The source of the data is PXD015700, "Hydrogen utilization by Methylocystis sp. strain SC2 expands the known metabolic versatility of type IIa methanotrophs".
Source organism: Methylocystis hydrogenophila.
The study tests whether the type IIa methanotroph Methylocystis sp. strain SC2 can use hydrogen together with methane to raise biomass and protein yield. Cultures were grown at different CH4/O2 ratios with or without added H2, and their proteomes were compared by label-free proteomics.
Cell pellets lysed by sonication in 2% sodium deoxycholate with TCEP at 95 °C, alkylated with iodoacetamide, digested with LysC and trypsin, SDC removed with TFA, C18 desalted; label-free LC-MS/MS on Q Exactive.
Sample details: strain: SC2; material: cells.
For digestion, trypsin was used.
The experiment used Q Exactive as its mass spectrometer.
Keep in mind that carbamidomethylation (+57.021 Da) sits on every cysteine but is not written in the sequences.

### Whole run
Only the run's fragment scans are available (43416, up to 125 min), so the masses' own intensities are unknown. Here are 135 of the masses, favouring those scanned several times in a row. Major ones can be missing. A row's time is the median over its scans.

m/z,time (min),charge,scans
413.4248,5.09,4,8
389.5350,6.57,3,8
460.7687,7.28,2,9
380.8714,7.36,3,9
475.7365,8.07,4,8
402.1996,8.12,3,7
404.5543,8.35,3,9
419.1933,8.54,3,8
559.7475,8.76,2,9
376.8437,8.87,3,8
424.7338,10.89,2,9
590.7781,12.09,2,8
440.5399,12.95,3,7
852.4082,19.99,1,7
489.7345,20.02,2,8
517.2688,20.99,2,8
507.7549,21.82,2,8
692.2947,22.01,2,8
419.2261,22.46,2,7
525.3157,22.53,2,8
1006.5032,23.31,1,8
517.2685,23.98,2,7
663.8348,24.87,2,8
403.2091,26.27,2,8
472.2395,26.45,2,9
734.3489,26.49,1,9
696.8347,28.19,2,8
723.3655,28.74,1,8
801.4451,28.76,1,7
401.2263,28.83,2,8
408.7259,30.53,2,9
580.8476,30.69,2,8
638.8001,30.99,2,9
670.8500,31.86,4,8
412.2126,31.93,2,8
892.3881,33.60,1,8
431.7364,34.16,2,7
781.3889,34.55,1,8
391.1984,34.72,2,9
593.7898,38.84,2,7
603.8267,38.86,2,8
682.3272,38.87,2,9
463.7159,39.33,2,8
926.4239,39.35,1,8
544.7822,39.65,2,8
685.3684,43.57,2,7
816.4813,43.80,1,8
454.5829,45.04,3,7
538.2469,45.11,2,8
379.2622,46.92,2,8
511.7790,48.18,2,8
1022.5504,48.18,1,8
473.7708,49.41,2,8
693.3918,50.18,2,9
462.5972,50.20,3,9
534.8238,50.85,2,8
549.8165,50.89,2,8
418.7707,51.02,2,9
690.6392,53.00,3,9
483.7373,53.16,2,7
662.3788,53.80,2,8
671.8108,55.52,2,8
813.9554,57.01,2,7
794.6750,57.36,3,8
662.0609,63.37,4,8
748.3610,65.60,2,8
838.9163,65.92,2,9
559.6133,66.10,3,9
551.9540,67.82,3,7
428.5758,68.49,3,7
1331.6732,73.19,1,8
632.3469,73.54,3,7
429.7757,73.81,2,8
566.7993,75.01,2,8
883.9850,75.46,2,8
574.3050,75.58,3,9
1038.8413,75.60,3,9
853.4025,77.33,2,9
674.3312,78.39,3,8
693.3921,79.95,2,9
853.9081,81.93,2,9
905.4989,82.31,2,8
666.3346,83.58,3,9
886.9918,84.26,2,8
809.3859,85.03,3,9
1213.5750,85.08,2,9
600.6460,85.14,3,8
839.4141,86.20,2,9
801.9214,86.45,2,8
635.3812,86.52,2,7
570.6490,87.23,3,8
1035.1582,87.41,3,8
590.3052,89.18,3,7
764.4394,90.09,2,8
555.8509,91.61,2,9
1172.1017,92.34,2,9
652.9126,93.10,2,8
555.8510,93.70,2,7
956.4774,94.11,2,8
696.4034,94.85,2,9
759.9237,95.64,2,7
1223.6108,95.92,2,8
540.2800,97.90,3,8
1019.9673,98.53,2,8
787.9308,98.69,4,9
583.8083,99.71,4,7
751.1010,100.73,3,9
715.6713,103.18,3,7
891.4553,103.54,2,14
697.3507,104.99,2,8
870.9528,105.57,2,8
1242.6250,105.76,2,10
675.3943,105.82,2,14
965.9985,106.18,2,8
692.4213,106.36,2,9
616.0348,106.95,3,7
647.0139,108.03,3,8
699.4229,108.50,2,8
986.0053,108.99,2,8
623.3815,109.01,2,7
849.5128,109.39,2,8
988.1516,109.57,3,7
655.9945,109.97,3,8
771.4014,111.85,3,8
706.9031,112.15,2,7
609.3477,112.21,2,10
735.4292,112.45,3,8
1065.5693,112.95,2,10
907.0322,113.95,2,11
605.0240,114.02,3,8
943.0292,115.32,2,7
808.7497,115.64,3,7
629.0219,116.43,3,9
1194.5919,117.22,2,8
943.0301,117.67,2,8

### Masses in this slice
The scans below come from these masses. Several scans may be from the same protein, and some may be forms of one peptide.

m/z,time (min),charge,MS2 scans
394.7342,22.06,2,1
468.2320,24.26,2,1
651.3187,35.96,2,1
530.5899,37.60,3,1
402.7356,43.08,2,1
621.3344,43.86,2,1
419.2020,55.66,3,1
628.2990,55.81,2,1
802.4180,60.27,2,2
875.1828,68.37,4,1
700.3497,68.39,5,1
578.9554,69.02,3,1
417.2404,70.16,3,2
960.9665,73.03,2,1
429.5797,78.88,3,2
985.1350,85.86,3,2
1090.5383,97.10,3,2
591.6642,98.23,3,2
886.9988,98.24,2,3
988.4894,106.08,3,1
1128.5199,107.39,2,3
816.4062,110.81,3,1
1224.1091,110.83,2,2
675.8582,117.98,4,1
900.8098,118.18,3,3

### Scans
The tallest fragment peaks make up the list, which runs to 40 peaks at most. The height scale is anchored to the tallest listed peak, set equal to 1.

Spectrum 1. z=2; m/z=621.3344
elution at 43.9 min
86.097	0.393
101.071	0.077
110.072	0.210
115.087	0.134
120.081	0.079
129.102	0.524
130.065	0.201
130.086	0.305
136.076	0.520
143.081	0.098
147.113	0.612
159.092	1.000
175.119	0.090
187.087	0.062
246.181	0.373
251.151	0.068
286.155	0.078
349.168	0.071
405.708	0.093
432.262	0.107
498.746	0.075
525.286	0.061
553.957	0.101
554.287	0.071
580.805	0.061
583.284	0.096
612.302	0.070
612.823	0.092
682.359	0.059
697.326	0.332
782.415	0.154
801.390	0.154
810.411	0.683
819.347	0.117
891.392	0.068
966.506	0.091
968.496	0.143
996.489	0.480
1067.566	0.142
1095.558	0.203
ID: REAPENLWVK, probability 0.99
Labelled peaks: y1 (147.113), y2 (246.181), y3 (432.262), b2 (286.155), b5 (583.284), b6 (697.326), b6++ (349.168), b7 (810.411), b7++ (405.708), b8 (996.489), b8++ (498.746), b9 (1095.558), y1-H2O (129.102), y1-NH3 (130.086), a7 (782.415), a8 (968.496), a9 (1067.566), prec-NH3++ (612.823), imm. L/I (86.097), imm. W (159.092)

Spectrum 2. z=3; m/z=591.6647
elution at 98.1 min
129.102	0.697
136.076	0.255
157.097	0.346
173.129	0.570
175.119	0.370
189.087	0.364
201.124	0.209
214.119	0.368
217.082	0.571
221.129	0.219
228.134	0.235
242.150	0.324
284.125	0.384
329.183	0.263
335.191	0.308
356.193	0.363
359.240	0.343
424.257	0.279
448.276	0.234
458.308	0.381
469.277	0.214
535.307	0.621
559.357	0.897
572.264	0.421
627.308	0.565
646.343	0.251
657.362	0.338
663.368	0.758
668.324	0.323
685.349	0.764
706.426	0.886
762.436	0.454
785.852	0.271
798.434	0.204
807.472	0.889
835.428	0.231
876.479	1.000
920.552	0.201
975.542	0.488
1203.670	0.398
ID: GVATLQPGEITFTVLAR, probability 0.90
Labelled peaks: y1 (175.119), y3 (359.240), y4 (458.308), y5 (559.357), y6 (706.426), y7 (807.472), y8 (920.552), y11 (1203.670), b2 (157.097), b3 (228.134), b4 (329.183), y12-H2O++ (657.362), b5-H2O (424.257), b9-H2O (835.428), a2 (129.102), internal PGE (284.125)

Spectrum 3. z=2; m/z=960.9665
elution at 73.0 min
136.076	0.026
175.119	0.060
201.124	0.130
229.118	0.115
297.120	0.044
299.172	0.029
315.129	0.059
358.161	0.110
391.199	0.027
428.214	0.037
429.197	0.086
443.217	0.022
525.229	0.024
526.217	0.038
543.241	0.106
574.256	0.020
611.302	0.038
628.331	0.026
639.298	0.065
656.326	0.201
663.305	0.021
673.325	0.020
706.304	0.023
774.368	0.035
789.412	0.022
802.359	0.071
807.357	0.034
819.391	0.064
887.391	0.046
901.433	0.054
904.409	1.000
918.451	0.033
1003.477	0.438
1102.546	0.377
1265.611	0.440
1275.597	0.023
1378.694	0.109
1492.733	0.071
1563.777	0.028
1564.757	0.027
ID: DIEANLYVVPGSGYHMR, probability 0.99
Labelled peaks: y1 (175.119), y3 (443.217), y5 (663.305), y7 (807.357), y8 (904.409), y9 (1003.477), y10 (1102.546), y11 (1265.611), y12 (1378.694), y13 (1492.733), y14 (1563.777), b2 (229.118), b3 (358.161), b4 (429.197), b5 (543.241), b6 (656.326), b7 (819.391), b8 (918.451), y8-NH3 (887.391), b5-H2O (525.229), b5-NH3 (526.217), b6-NH3 (639.298), b7-NH3 (802.359), b8-NH3 (901.433), a2 (201.124), a6 (628.331), internal EAN-H2O (297.120), internal ANL (299.172), internal EAN (315.129), internal NLY (391.199), internal IEAN (428.214), imm. Y (136.076)

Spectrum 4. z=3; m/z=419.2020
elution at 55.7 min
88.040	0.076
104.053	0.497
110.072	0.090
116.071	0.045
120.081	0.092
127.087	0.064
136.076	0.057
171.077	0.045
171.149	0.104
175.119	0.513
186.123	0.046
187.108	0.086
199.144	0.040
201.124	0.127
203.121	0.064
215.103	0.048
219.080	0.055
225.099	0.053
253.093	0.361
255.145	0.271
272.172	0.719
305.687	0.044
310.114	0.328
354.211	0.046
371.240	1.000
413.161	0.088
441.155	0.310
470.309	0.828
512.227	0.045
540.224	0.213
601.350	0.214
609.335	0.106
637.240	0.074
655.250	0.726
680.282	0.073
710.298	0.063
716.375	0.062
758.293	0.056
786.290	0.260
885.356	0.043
ID: DHGMVDMVVPR, probability 0.99
Labelled peaks: y1 (175.119), y2 (272.172), y3 (371.240), y3++ (186.123), y4 (470.309), y5 (601.350), y6 (716.375), b2 (253.093), b3 (310.114), b4 (441.155), b5 (540.224), b6 (655.250), b7 (786.290), b8 (885.356), y2-NH3 (255.145), y3-NH3 (354.211), b6-H2O (637.240), a1 (88.040), a2 (225.099), a4 (413.161), a5 (512.227), a7 (758.293), internal VV-CO (171.149), internal VD-CO (187.108), internal VV (199.144), internal VD (215.103), imm. M (104.053), imm. H (110.072)

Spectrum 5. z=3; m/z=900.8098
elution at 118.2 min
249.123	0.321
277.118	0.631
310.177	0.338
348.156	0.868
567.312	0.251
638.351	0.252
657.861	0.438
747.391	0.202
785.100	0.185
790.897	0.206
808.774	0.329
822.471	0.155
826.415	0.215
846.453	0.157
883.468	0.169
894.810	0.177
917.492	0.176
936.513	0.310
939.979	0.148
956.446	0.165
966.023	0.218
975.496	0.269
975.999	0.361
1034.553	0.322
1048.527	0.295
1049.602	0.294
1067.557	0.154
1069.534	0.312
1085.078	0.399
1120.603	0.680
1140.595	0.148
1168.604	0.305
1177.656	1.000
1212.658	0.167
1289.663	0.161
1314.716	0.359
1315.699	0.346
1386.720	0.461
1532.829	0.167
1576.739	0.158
ID: FEALATHDAIVFAHGALNALASGLYK, probability 0.99
Labelled peaks: y2 (310.177), y5 (567.312), y6 (638.351), y8 (822.471), y9 (936.513), y10 (1049.602), y12 (1177.656), y13 (1314.716), y13++ (657.861), y15 (1532.829), y19++ (966.023), y20++ (1034.553), y21++ (1085.078), y22++ (1120.603), y24++ (1212.658), y24+++ (808.774), b2 (277.118), b3 (348.156), b9 (956.446), b10 (1069.534), b11 (1168.604), b15++ (790.897), b16++ (826.415), b18++ (939.979), b19++ (975.496), b21++ (1067.557), a2 (249.123), prec-H2O+++ (894.810), b19++ 13C (975.999)

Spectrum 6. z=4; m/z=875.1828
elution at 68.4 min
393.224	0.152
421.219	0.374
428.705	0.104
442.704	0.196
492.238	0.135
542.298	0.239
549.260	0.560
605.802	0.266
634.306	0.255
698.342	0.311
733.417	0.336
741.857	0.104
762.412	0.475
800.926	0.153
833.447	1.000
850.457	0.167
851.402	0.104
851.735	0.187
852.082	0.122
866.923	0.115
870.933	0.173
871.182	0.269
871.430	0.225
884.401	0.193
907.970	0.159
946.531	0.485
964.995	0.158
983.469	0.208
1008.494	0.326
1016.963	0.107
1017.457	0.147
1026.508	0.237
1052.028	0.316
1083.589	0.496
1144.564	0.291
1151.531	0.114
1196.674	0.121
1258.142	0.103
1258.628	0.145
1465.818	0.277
ID: SPVHPNDHVNLGQSSNDSFPTAIHIAGATTISGR, probability 0.99
Labelled peaks: y8 (762.412), y9 (833.447), y10 (946.531), y11 (1083.589), y11++ (542.298), y12 (1196.674), y15 (1465.818), y17++ (850.457), y18++ (907.970), y19++ (964.995), y21++ (1052.028), y23++ (1144.564), y30+++ (1026.508), b4 (421.219), b8 (884.401), b8++ (442.704), b9 (983.469), b9++ (492.238), b10++ (549.260), b11++ (605.802), b12++ (634.306), b13++ (698.342), b14++ (741.857), b19++ (1016.963), b22++ (1151.531), b24+++ (851.402), a4 (393.224), prec-NH3++++ (870.933), b24+++ 13C (851.735), prec-NH3++++ 13C (871.182), prec-NH3++++ 13C2 (871.430), b19++ 13C (1017.457)

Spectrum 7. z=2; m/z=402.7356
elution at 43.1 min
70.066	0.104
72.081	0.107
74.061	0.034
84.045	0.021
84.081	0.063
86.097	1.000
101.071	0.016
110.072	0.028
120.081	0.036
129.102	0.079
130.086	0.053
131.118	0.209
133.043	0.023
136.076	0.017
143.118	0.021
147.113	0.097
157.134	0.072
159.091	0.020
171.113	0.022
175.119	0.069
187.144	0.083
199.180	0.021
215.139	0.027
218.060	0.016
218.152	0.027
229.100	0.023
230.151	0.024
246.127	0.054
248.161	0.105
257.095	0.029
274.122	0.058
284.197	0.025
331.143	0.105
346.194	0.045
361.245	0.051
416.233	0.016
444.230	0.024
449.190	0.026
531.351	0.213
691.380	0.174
ID: LCGLLTK, probability 0.99
Labelled peaks: y1 (147.113), y2 (248.161), y3 (361.245), y5 (531.351), y6 (691.380), y6++ (346.194), b2 (274.122), b3 (331.143), b4 (444.230), y1-H2O (129.102), y1-NH3 (130.086), y2-H2O (230.151), a2 (246.127), a4 (416.233), internal GL-CO (143.118), internal GL (171.113), internal LT-CO (187.144), internal LT (215.139), internal CG (218.060), internal GLL (284.197), imm. T (74.061), imm. K-NH3 (84.081), imm. L/I (86.097), imm. C(cam) (133.043)

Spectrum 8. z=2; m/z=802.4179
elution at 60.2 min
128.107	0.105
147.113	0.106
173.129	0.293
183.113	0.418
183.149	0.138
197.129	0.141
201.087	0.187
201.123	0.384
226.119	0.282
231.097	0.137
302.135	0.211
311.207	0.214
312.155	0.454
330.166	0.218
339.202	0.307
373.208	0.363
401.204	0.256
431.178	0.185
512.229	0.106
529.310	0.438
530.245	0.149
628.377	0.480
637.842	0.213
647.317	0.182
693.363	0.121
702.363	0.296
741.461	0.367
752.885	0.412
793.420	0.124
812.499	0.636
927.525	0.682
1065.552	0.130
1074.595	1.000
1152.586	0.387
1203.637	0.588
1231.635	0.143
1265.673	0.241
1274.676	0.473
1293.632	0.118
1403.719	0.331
ID: VTEAEFDAIVRPEK, probability 0.99
Labelled peaks: y1 (147.113), y3 (373.208), y4 (529.310), y5 (628.377), y6 (741.461), y7 (812.499), y8 (927.525), y9 (1074.595), y10 (1203.637), y11 (1274.676), y11++ (637.842), y12 (1403.719), y12++ (702.363), y13++ (752.885), b2 (201.123), b3 (330.166), b4 (401.204), b5 (530.245), b11 (1231.635), y12-H2O++ (693.363), b2-H2O (183.113), b3-H2O (312.155), a2 (173.129), prec-H2O++ (793.420), internal EA (201.087), internal TE (231.097), internal TEA (302.135), internal TEAE (431.178)

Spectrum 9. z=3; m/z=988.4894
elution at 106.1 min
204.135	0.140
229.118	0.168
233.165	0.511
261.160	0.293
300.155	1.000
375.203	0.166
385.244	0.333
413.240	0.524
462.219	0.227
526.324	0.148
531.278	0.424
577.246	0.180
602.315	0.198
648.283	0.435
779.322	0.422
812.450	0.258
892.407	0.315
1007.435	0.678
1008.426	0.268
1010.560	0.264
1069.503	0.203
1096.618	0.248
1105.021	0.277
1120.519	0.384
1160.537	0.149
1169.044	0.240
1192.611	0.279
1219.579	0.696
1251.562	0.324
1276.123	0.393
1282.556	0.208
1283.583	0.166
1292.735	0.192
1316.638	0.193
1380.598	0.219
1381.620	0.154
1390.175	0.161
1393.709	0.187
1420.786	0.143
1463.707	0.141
ID: ALDILTQANRPVGAYEMIDLMADEEGK, probability 0.99
Labelled peaks: y2 (204.135), y4 (462.219), y5 (577.246), y6 (648.283), y7 (779.322), y8 (892.407), y9 (1007.435), y10 (1120.519), y11 (1251.562), y12 (1380.598), y19++ (1069.503), y20++ (1105.021), y21++ (1169.044), y22++ (1219.579), y23++ (1276.123), y25++ (1390.175), b3 (300.155), b4 (413.240), b5 (526.324), b10 (1096.618), b12 (1292.735), b14 (1420.786), y21-NH3++ (1160.537), a4 (385.244), internal LD (229.118)

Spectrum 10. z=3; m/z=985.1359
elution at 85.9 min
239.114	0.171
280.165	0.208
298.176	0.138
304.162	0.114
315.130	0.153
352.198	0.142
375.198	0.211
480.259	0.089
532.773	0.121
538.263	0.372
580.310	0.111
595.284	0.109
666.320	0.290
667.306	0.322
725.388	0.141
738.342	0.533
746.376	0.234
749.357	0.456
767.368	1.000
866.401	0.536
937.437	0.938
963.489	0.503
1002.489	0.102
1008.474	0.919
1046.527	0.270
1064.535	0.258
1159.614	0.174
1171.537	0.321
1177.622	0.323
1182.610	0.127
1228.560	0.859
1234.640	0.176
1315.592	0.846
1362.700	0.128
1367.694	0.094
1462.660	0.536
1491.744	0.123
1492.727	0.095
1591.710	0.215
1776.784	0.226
ID: THLQDATPVTLGQEFSGYAAQAEYAER, probability 0.99
Labelled peaks: y2 (304.162), y3 (375.198), y4 (538.263), y5 (667.306), y6 (738.342), y7 (866.401), y8 (937.437), y9 (1008.474), y10 (1171.537), y11 (1228.560), y12 (1315.592), y13 (1462.660), y14 (1591.710), y16 (1776.784), b2 (239.114), b3 (352.198), b4 (480.259), b5 (595.284), b6 (666.320), b7 (767.368), b9 (963.489), b10 (1064.535), b10++ (532.773), b11 (1177.622), b12 (1234.640), b13 (1362.700), b14 (1491.744), b14++ (746.376), b7-H2O (749.357), b10-H2O (1046.527), b11-H2O (1159.614), b11-H2O++ (580.310), internal TPV-H2O (280.165), internal TPV (298.176), internal QDA (315.130)

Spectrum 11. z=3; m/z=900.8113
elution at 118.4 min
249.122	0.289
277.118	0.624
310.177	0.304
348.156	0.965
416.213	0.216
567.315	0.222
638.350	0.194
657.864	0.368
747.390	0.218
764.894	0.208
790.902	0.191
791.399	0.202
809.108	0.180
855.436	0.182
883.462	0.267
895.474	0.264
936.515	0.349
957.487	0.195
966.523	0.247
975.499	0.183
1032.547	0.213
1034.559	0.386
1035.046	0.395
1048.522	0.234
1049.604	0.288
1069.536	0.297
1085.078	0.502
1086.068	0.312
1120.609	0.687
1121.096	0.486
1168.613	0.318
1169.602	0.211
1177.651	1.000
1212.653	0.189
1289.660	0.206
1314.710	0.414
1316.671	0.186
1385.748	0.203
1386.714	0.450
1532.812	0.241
The same precursor as scan 5 and at about the same time. The peaks in common include scan 5's y12, y13, y13++, y15, y20++, y21++, y22++ and y24++.
ID: FEALATHDAIVFAHGALNALASGLYK, probability 0.99
Labelled peaks: y2 (310.177), y5 (567.315), y6 (638.350), y9 (936.515), y10 (1049.604), y12 (1177.651), y13 (1314.710), y13++ (657.864), y14 (1385.748), y15 (1532.812), y20++ (1034.559), y21++ (1085.078), y22++ (1120.609), y24++ (1212.653), b2 (277.118), b3 (348.156), b10 (1069.536), b11 (1168.613), b13 (1386.714), b15++ (790.902), b19++ (975.499), a2 (249.122), b15++ 13C (791.399)

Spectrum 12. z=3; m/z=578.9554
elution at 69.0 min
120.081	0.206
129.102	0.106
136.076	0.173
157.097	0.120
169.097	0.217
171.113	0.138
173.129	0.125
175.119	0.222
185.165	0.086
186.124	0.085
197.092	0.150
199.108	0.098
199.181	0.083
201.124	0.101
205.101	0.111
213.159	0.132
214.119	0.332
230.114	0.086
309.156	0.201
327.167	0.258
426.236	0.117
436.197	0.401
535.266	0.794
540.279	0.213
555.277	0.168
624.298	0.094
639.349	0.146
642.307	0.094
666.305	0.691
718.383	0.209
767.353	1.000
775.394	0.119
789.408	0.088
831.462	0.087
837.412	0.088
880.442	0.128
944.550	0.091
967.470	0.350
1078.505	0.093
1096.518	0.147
ID: VNPTQVESLTMVCTR, probability 0.99
Labelled peaks: y1 (175.119), y3 (436.197), y4 (535.266), y5 (666.305), y6 (767.353), y7 (880.442), y8 (967.470), y9 (1096.518), b2 (214.119), b5 (540.279), b6 (639.349), y9-H2O (1078.505), b2-NH3 (197.092), b8-H2O (837.412), a2 (186.124), internal PT-CO (171.113), internal SL-CO (173.129), internal PT (199.108), internal SL (201.124), internal TQ (230.114), internal PTQ-H2O (309.156), internal PTQ (327.167), internal PTQV (426.236), internal PTQVE (555.277), internal PTQVES (642.307)

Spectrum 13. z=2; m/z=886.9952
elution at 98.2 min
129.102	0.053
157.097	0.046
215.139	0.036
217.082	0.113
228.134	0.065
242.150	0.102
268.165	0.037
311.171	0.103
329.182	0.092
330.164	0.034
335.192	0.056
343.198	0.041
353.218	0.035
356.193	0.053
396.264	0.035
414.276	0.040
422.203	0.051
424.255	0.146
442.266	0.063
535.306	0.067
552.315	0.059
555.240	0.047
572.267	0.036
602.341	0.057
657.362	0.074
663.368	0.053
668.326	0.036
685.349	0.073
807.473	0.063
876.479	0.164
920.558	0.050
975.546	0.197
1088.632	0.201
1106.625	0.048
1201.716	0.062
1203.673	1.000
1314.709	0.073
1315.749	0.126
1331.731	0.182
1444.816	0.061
The same neutral mass as scan 2, at another charge and at about the same time. The peaks in common include that scan's b2, b3, b4, y7, y8 and y11.
ID: GVATLQPGEITFTVLAR, probability 0.99
Labelled peaks: y7 (807.473), y8 (920.558), y10 (1106.625), y11 (1203.673), y11++ (602.341), y12 (1331.731), y13 (1444.816), b2 (157.097), b3 (228.134), b4 (329.182), b5 (442.266), y12-NH3 (1314.709), y12-H2O++ (657.362), b4-H2O (311.171), b5-H2O (424.255), b6-H2O (552.315), a2 (129.102), internal TL (215.139), internal LQ (242.150), internal TLQ (343.198)

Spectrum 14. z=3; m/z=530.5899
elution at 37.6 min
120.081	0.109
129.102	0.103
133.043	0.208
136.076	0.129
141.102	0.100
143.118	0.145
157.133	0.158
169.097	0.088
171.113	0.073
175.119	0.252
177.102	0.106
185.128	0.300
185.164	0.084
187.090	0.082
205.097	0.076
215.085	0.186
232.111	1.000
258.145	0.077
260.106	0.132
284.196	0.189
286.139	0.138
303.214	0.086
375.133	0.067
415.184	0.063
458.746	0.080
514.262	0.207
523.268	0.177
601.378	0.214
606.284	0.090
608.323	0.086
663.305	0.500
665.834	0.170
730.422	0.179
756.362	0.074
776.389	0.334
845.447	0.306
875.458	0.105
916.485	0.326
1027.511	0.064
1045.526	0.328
ID: CVDGIEADEANIKR, probability 0.99
Labelled peaks: y1 (175.119), y2 (303.214), y5 (601.378), y6 (730.422), y7 (845.447), y8 (916.485), y8++ (458.746), y9 (1045.526), y9++ (523.268), y11++ (608.323), y12++ (665.834), b2 (260.106), b3 (375.133), y9-H2O (1027.511), y9-H2O++ (514.262), a1 (133.043), a2 (232.111), internal GI-CO (143.118), internal GI (171.113), internal DGI (286.139), internal DGIE (415.184)

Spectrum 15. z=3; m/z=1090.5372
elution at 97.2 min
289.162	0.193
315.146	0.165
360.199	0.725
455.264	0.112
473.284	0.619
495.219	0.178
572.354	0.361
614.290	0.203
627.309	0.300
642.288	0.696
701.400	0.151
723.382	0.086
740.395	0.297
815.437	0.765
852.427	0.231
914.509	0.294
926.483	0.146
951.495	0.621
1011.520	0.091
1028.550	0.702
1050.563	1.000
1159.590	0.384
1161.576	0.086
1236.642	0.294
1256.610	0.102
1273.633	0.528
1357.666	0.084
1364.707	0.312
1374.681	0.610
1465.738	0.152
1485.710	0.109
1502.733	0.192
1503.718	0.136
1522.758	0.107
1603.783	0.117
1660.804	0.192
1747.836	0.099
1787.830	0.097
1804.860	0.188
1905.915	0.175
ID: LDEHFPLVVWQTGSGTQTNMNVNEVIANR, probability 0.99
Labelled peaks: y2 (289.162), y3 (360.199), y4 (473.284), y5 (572.354), y6 (701.400), y7 (815.437), y8 (914.509), y9 (1028.550), y10 (1159.590), y11 (1273.633), y12 (1374.681), y13 (1502.733), y14 (1603.783), y15 (1660.804), y16 (1747.836), y17 (1804.860), y18 (1905.915), b4 (495.219), b5 (642.288), b7 (852.427), b8 (951.495), b9 (1050.563), b10 (1236.642), b11 (1364.707), b12 (1465.738), b13 (1522.758), y9-NH3 (1011.520), y11-NH3 (1256.610), y12-NH3 (1357.666), y13-NH3 (1485.710), y17-NH3 (1787.830), a5 (614.290), internal WQ (315.146)

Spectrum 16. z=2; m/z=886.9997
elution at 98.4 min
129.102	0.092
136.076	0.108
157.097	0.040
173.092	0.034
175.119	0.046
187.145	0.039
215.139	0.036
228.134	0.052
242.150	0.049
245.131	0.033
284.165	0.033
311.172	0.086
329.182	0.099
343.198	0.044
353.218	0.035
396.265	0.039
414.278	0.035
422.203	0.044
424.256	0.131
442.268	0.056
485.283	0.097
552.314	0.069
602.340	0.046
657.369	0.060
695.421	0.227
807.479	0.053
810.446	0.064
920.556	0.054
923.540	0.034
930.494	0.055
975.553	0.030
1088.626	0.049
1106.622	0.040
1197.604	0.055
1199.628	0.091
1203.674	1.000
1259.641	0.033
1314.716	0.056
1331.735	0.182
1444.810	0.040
Same precursor as scan 13 and at about the same time. Recurring here: scan 13's b5, y7, y8, y10, y11, y11++, y12 and y13.
ID: GVATLQPGEITFTVLAR, probability 0.99
Labelled peaks: y1 (175.119), y7 (807.479), y8 (920.556), y10 (1106.622), y11 (1203.674), y11++ (602.340), y12 (1331.735), y13 (1444.810), b2 (157.097), b3 (228.134), b4 (329.182), b5 (442.268), y12-NH3 (1314.716), y12-H2O++ (657.369), b4-H2O (311.172), b5-H2O (424.256), b6-H2O (552.314), a2 (129.102), internal AT (173.092), internal TL-CO (187.145), internal TL (215.139), internal LQ (242.150), internal TLQ (343.198)

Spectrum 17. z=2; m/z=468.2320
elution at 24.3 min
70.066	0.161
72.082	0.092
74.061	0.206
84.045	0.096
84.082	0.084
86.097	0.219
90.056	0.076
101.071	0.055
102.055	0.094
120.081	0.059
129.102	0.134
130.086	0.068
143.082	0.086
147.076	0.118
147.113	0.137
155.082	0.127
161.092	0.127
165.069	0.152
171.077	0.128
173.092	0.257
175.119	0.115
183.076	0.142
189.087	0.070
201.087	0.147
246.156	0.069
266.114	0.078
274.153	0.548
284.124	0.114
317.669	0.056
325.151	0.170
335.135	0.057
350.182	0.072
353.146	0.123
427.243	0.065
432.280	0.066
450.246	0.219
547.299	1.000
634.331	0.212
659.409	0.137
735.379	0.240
ID: EATSPGFAR, probability 0.99
Labelled peaks: y1 (175.119), y2 (246.156), y4 (450.246), y5 (547.299), y5++ (274.153), y6 (634.331), y6++ (317.669), y7 (735.379), b2 (201.087), b2-H2O (183.076), b3-H2O (284.124), a1 (102.055), a2 (173.092), internal PG (155.082), internal TS-CO (161.092), internal TS-H2O (171.077), internal TS (189.087), imm. P (70.066), imm. T (74.061), imm. E-H2O (84.045), imm. F (120.081)

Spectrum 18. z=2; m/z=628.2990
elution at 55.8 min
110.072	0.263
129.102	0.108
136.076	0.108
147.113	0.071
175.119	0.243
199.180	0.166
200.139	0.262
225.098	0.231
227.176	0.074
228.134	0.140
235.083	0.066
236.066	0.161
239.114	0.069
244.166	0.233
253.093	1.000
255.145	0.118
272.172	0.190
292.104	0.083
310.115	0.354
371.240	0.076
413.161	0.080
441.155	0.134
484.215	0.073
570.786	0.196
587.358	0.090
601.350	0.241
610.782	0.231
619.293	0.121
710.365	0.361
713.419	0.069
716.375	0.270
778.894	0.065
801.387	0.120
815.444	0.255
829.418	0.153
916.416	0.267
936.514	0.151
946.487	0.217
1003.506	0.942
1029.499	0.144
Same neutral mass as scan 4, at another charge and at about the same time. Recurring here: scan 4's b2, b3, b4, y1, y2, y3, y5 and y6.
ID: DHGMVDMVVPR, probability 0.99
Labelled peaks: y1 (175.119), y2 (272.172), y3 (371.240), y5 (601.350), y6 (716.375), y7 (815.444), y8 (946.487), y9 (1003.506), y10++ (570.786), b2 (253.093), b3 (310.115), b4 (441.155), y2-NH3 (255.145), b2-H2O (235.083), b3-H2O (292.104), a2 (225.098), a4 (413.161), prec-H2O++ (619.293), imm. H (110.072)

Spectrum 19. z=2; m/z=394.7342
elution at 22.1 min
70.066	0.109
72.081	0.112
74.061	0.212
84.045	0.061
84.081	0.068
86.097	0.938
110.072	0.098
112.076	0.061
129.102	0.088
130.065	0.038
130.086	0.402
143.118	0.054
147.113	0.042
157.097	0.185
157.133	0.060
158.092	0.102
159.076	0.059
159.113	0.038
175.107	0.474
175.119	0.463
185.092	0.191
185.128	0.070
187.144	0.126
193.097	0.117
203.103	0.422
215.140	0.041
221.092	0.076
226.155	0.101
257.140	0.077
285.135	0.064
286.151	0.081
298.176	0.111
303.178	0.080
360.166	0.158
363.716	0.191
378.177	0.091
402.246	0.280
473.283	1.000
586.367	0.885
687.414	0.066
ID: TTIAVQR, probability 0.99
Labelled peaks: y1 (175.119), y2 (303.178), y3 (402.246), y4 (473.283), y5 (586.367), y6 (687.414), b2 (203.103), y1-NH3 (158.092), y2-NH3 (286.151), b2-H2O (185.092), b3-H2O (298.176), a1 (74.061), a2 (175.107), internal IA-CO (157.133), internal IA (185.128), internal TI-CO (187.144), internal TI (215.140), imm. V (72.081), imm. Q-NH3 (84.045), imm. L/I (86.097)

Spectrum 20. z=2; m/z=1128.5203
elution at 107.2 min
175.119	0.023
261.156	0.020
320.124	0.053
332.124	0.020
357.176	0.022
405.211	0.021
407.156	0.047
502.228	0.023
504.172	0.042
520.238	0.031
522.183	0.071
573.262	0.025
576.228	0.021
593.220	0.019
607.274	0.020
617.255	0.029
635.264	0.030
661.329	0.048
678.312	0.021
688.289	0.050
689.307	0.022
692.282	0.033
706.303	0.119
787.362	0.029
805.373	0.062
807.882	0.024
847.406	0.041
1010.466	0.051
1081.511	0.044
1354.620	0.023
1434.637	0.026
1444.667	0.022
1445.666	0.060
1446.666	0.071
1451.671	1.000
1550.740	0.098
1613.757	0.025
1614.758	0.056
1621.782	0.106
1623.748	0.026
ID: DSFGDIAVPSWAYWGAQTER, probability 0.99
Labelled peaks: y1 (175.119), y3 (405.211), y6 (661.329), y7 (847.406), y8 (1010.466), y9 (1081.511), y11 (1354.620), y12 (1451.671), y13 (1550.740), y14 (1621.782), b4 (407.156), b5 (522.183), b6 (635.264), b7 (706.303), b8 (805.373), y12-NH3 (1434.637), b3-H2O (332.124), b5-H2O (504.172), b6-H2O (617.255), b7-H2O (688.289), b8-H2O (787.362), a6 (607.274), a7 (678.312), internal FGD (320.124), internal GDIA (357.176)

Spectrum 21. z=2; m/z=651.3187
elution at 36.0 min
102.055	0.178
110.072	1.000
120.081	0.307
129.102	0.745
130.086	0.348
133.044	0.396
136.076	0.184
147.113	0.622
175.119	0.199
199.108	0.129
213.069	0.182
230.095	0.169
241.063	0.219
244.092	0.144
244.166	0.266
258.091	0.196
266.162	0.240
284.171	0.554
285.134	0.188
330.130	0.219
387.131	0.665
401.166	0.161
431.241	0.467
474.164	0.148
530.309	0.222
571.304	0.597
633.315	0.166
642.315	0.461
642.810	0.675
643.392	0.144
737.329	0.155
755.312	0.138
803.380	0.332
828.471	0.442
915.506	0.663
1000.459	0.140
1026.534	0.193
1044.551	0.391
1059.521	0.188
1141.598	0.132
ID: CPESGQLVFHK, probability 0.99
Labelled peaks: y1 (147.113), y2 (284.171), y3 (431.241), y4 (530.309), y5 (643.392), y7 (828.471), y8 (915.506), y9 (1044.551), y10 (1141.598), y10++ (571.304), b2 (258.091), b3 (387.131), b4 (474.164), y1-H2O (129.102), y1-NH3 (130.086), y2-H2O (266.162), y9-H2O (1026.534), b9-H2O (1000.459), a1 (133.044), a2 (230.095), prec-H2O++ (642.315), prec-NH3++ (642.810), internal FH (285.134), imm. E (102.055), imm. H (110.072), imm. F (120.081)

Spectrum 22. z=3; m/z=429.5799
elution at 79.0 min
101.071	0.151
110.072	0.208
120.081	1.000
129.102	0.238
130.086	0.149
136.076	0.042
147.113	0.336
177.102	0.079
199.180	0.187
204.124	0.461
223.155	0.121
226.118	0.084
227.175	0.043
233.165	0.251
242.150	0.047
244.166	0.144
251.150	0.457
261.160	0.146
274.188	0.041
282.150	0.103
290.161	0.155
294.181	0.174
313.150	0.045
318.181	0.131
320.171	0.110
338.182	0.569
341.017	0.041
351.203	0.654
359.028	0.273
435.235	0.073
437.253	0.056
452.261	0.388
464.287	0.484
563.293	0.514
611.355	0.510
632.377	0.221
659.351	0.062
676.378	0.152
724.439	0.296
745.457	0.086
ID: unknown

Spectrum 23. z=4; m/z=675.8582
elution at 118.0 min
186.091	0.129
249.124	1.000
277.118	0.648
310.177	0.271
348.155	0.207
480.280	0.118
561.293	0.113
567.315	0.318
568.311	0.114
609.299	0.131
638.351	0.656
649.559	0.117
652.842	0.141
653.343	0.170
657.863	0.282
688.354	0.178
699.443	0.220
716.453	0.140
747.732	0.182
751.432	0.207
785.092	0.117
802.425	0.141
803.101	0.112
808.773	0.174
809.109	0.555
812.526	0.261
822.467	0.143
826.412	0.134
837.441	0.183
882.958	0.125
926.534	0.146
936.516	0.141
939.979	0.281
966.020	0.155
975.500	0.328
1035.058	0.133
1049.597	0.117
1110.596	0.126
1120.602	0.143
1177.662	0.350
Same neutral mass as scan 5, in a different charge state and at about the same time. The peaks in common include scan 5's y8, y9, y10, y12, y13++, y19++, y22++ and y24+++.
ID: FEALATHDAIVFAHGALNALASGLYK, probability 0.99
Labelled peaks: y2 (310.177), y4 (480.280), y5 (567.315), y6 (638.351), y7 (751.432), y8 (822.467), y9 (936.516), y10 (1049.597), y12 (1177.662), y13++ (657.863), y19++ (966.020), y22++ (1120.602), y23+++ (785.092), y24+++ (808.773), b2 (277.118), b3 (348.155), b16++ (826.412), b17++ (882.958), b18++ (939.979), b19++ (975.500), b20+++ (688.354), a2 (249.124)

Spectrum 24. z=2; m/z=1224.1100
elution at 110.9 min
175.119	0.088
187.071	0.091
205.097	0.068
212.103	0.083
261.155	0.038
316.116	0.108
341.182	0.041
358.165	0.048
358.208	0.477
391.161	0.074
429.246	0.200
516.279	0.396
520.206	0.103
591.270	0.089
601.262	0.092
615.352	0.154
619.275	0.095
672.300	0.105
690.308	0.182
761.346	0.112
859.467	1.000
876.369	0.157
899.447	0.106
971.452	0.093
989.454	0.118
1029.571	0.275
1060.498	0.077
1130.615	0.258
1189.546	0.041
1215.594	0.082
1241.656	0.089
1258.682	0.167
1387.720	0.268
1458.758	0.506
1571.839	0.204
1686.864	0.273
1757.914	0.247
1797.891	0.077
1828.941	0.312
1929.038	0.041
ID: GFGEEVAADIAEQTGLPFVSAPNK, probability 0.99
Labelled peaks: y2 (261.155), y3 (358.208), y4 (429.246), y5 (516.279), y6 (615.352), y8 (859.467), y10 (1029.571), y11 (1130.615), y12 (1258.682), y13 (1387.720), y14 (1458.758), y15 (1571.839), y16 (1686.864), y17 (1757.914), y18 (1828.941), b2 (205.097), b4 (391.161), b5 (520.206), b6 (619.275), b7 (690.308), b8 (761.346), b9 (876.369), b10 (989.454), b11 (1060.498), b12 (1189.546), y3-NH3 (341.182), y12-NH3 (1241.656), b6-H2O (601.262), b7-H2O (672.300), b10-H2O (971.452), prec-NH3++ (1215.594), internal GE (187.071), internal PN (212.103), internal GEE (316.116)

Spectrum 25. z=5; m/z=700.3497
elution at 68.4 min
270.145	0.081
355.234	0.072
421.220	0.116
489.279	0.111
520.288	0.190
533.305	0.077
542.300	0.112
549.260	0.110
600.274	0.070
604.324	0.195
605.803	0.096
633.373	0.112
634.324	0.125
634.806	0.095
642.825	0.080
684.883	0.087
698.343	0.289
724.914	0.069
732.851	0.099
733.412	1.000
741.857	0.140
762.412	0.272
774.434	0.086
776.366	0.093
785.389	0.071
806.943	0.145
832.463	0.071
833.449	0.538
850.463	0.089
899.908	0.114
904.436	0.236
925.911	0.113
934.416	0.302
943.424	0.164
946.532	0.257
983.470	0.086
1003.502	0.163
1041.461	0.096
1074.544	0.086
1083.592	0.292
Same neutral mass as scan 6, at another charge and at about the same time. The peaks in common include scan 6's b13++, b14++, y8, y9, y10, y11, y11++ and y17++.
ID: SPVHPNDHVNLGQSSNDSFPTAIHIAGATTISGR, probability 0.99
Labelled peaks: y5 (533.305), y8 (762.412), y9 (833.449), y10 (946.532), y11 (1083.592), y11++ (542.300), y14++ (684.883), y15++ (733.412), y15+++ (489.279), y16++ (806.943), y17++ (850.463), b4 (421.220), b9 (983.470), b10++ (549.260), b11++ (605.803), b13++ (698.343), b14++ (741.857), b17++ (899.908), b17+++ (600.274), b18++ (943.424), b14-H2O++ (732.851), b15-H2O++ (776.366), b18-H2O++ (934.416), internal PTA (270.145), internal PTAIH (520.288), internal PTAIHI (633.373)

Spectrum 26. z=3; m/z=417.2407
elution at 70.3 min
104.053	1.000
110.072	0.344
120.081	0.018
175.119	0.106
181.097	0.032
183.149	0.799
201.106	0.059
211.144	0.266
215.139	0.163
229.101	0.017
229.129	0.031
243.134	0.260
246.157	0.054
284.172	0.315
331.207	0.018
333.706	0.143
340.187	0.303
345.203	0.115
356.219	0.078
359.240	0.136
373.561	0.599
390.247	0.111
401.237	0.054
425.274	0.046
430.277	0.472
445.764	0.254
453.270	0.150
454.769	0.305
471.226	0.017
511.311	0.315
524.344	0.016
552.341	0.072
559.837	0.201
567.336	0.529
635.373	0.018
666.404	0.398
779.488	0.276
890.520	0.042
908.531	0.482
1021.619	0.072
ID: MPIEIVHALAR, probability 0.99
Labelled peaks: y1 (175.119), y2 (246.157), y3 (359.240), y4 (430.277), y5 (567.336), y5++ (284.172), y6 (666.404), y6++ (333.706), y7 (779.488), y7++ (390.247), y8 (908.531), y8++ (454.769), y9 (1021.619), y9++ (511.311), y10++ (559.837), y10+++ (373.561), b2 (229.101), b4 (471.226), y2-NH3 (229.129), y8-H2O (890.520), y8-H2O++ (445.764), a2 (201.106), internal PI-CO (183.149), internal PI (211.144), internal IE-CO (215.139), internal IE (243.134), internal PIE (340.187), internal IEI (356.219), internal PIEI (453.270), internal PIEIV (552.341), imm. M (104.053), imm. H (110.072)

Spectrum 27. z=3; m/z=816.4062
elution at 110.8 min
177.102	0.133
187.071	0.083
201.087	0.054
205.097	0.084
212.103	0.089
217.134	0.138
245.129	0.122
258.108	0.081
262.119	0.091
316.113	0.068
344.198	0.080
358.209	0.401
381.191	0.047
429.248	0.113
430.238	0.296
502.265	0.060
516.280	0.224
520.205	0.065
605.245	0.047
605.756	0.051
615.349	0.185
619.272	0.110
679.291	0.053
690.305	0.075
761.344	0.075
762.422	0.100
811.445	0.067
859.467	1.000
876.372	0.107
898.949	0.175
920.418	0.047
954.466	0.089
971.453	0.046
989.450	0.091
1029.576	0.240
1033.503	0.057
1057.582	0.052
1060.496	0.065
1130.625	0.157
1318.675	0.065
The same neutral mass as scan 24, at another charge and at about the same time. The peaks in common include scan 24's b11, y3, y4, y5, y6, y8, y10 and y11.
ID: GFGEEVAADIAEQTGLPFVSAPNK, probability 0.99
Labelled peaks: y3 (358.209), y4 (429.248), y5 (516.280), y6 (615.349), y7 (762.422), y8 (859.467), y8++ (430.238), y10 (1029.576), y11 (1130.625), b2 (205.097), b3 (262.119), b5 (520.205), b6 (619.272), b7 (690.305), b8 (761.344), b9 (876.372), b10 (989.450), b11 (1060.496), b10-H2O (971.453), a2 (177.102), internal GE (187.071), internal AE (201.087), internal PN (212.103), internal PF-CO (217.134), internal PF (245.129), internal EQ (258.108), internal GEE (316.113), internal PFV (344.198), internal PFVSA (502.265)

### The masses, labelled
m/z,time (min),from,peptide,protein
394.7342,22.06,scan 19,TTIAVQR,accD
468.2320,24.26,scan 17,EATSPGFAR,Fur family transcriptional regulator (A0ABX6EKL7)
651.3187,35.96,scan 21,CPESGQLVFHK,accD
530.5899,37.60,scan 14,CVDGIEADEANIKR,fumC
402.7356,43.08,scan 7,LCGLLTK,accD
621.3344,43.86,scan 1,REAPENLWVK,accD
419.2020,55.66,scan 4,DHGMVDMVVPR,accD
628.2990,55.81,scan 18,DHGMVDMVVPR,accD
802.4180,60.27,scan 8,VTEAEFDAIVRPEK,a variant or close relative of fumC
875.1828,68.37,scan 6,SPVHPNDHVNLGQSSNDSFPTAIHIAGATTISGR,fumC
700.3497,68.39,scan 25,SPVHPNDHVNLGQSSNDSFPTAIHIAGATTISGR,fumC
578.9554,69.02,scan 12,VNPTQVESLTMVCTR,fumC
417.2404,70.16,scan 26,MPIEIVHALAR,fumC
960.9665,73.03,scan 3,DIEANLYVVPGSGYHMR,accD
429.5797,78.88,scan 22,unknown,-
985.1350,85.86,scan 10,THLQDATPVTLGQEFSGYAAQAEYAER,fumC
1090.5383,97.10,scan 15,LDEHFPLVVWQTGSGTQTNMNVNEVIANR,fumC
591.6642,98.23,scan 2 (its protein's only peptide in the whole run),GVATLQPGEITFTVLAR,Pyruvoyl-dependent arginine decarboxylase AaxB (A0A3G8M6L2) (rests on one peptide)
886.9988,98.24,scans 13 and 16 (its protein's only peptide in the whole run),GVATLQPGEITFTVLAR,Pyruvoyl-dependent arginine decarboxylase AaxB (A0A3G8M6L2) (rests on one peptide)
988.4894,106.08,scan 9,ALDILTQANRPVGAYEMIDLMADEEGK,Fur family transcriptional regulator (A0ABX6EKL7)
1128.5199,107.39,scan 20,DSFGDIAVPSWAYWGAQTER,fumC
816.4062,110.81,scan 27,GFGEEVAADIAEQTGLPFVSAPNK,fumC
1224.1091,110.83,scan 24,GFGEEVAADIAEQTGLPFVSAPNK,fumC
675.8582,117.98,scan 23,FEALATHDAIVFAHGALNALASGLYK,fumC
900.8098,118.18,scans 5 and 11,FEALATHDAIVFAHGALNALASGLYK,fumC

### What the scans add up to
- Scans 1, 3, 4, 7, 18, 19 and 21: 6 peptides of Acetyl-coenzyme A carboxylase carboxyl transferase subunit beta (accD, A0ABX6EJ77, Methylocystis rosea). These scans cover residues 18-55, 181-187, 254-264 and 274-280 of its 288 residues.
- Scans 5, 6, 8, 10, 11, 12, 14, 15, 20, 23, 24, 25, 26 and 27: 10 peptides of Fumarate hydratase class II (fumC, A0A3G8M7D9, Methylocystis rosea) or of its close relatives.
- Scans 9 and 17: 2 peptides of Fur family transcriptional regulator (F7D13_13385, A0ABX6EKL7, Methylocystis rosea). These scans cover residues 24-50 and 105-113 of its 143 residues.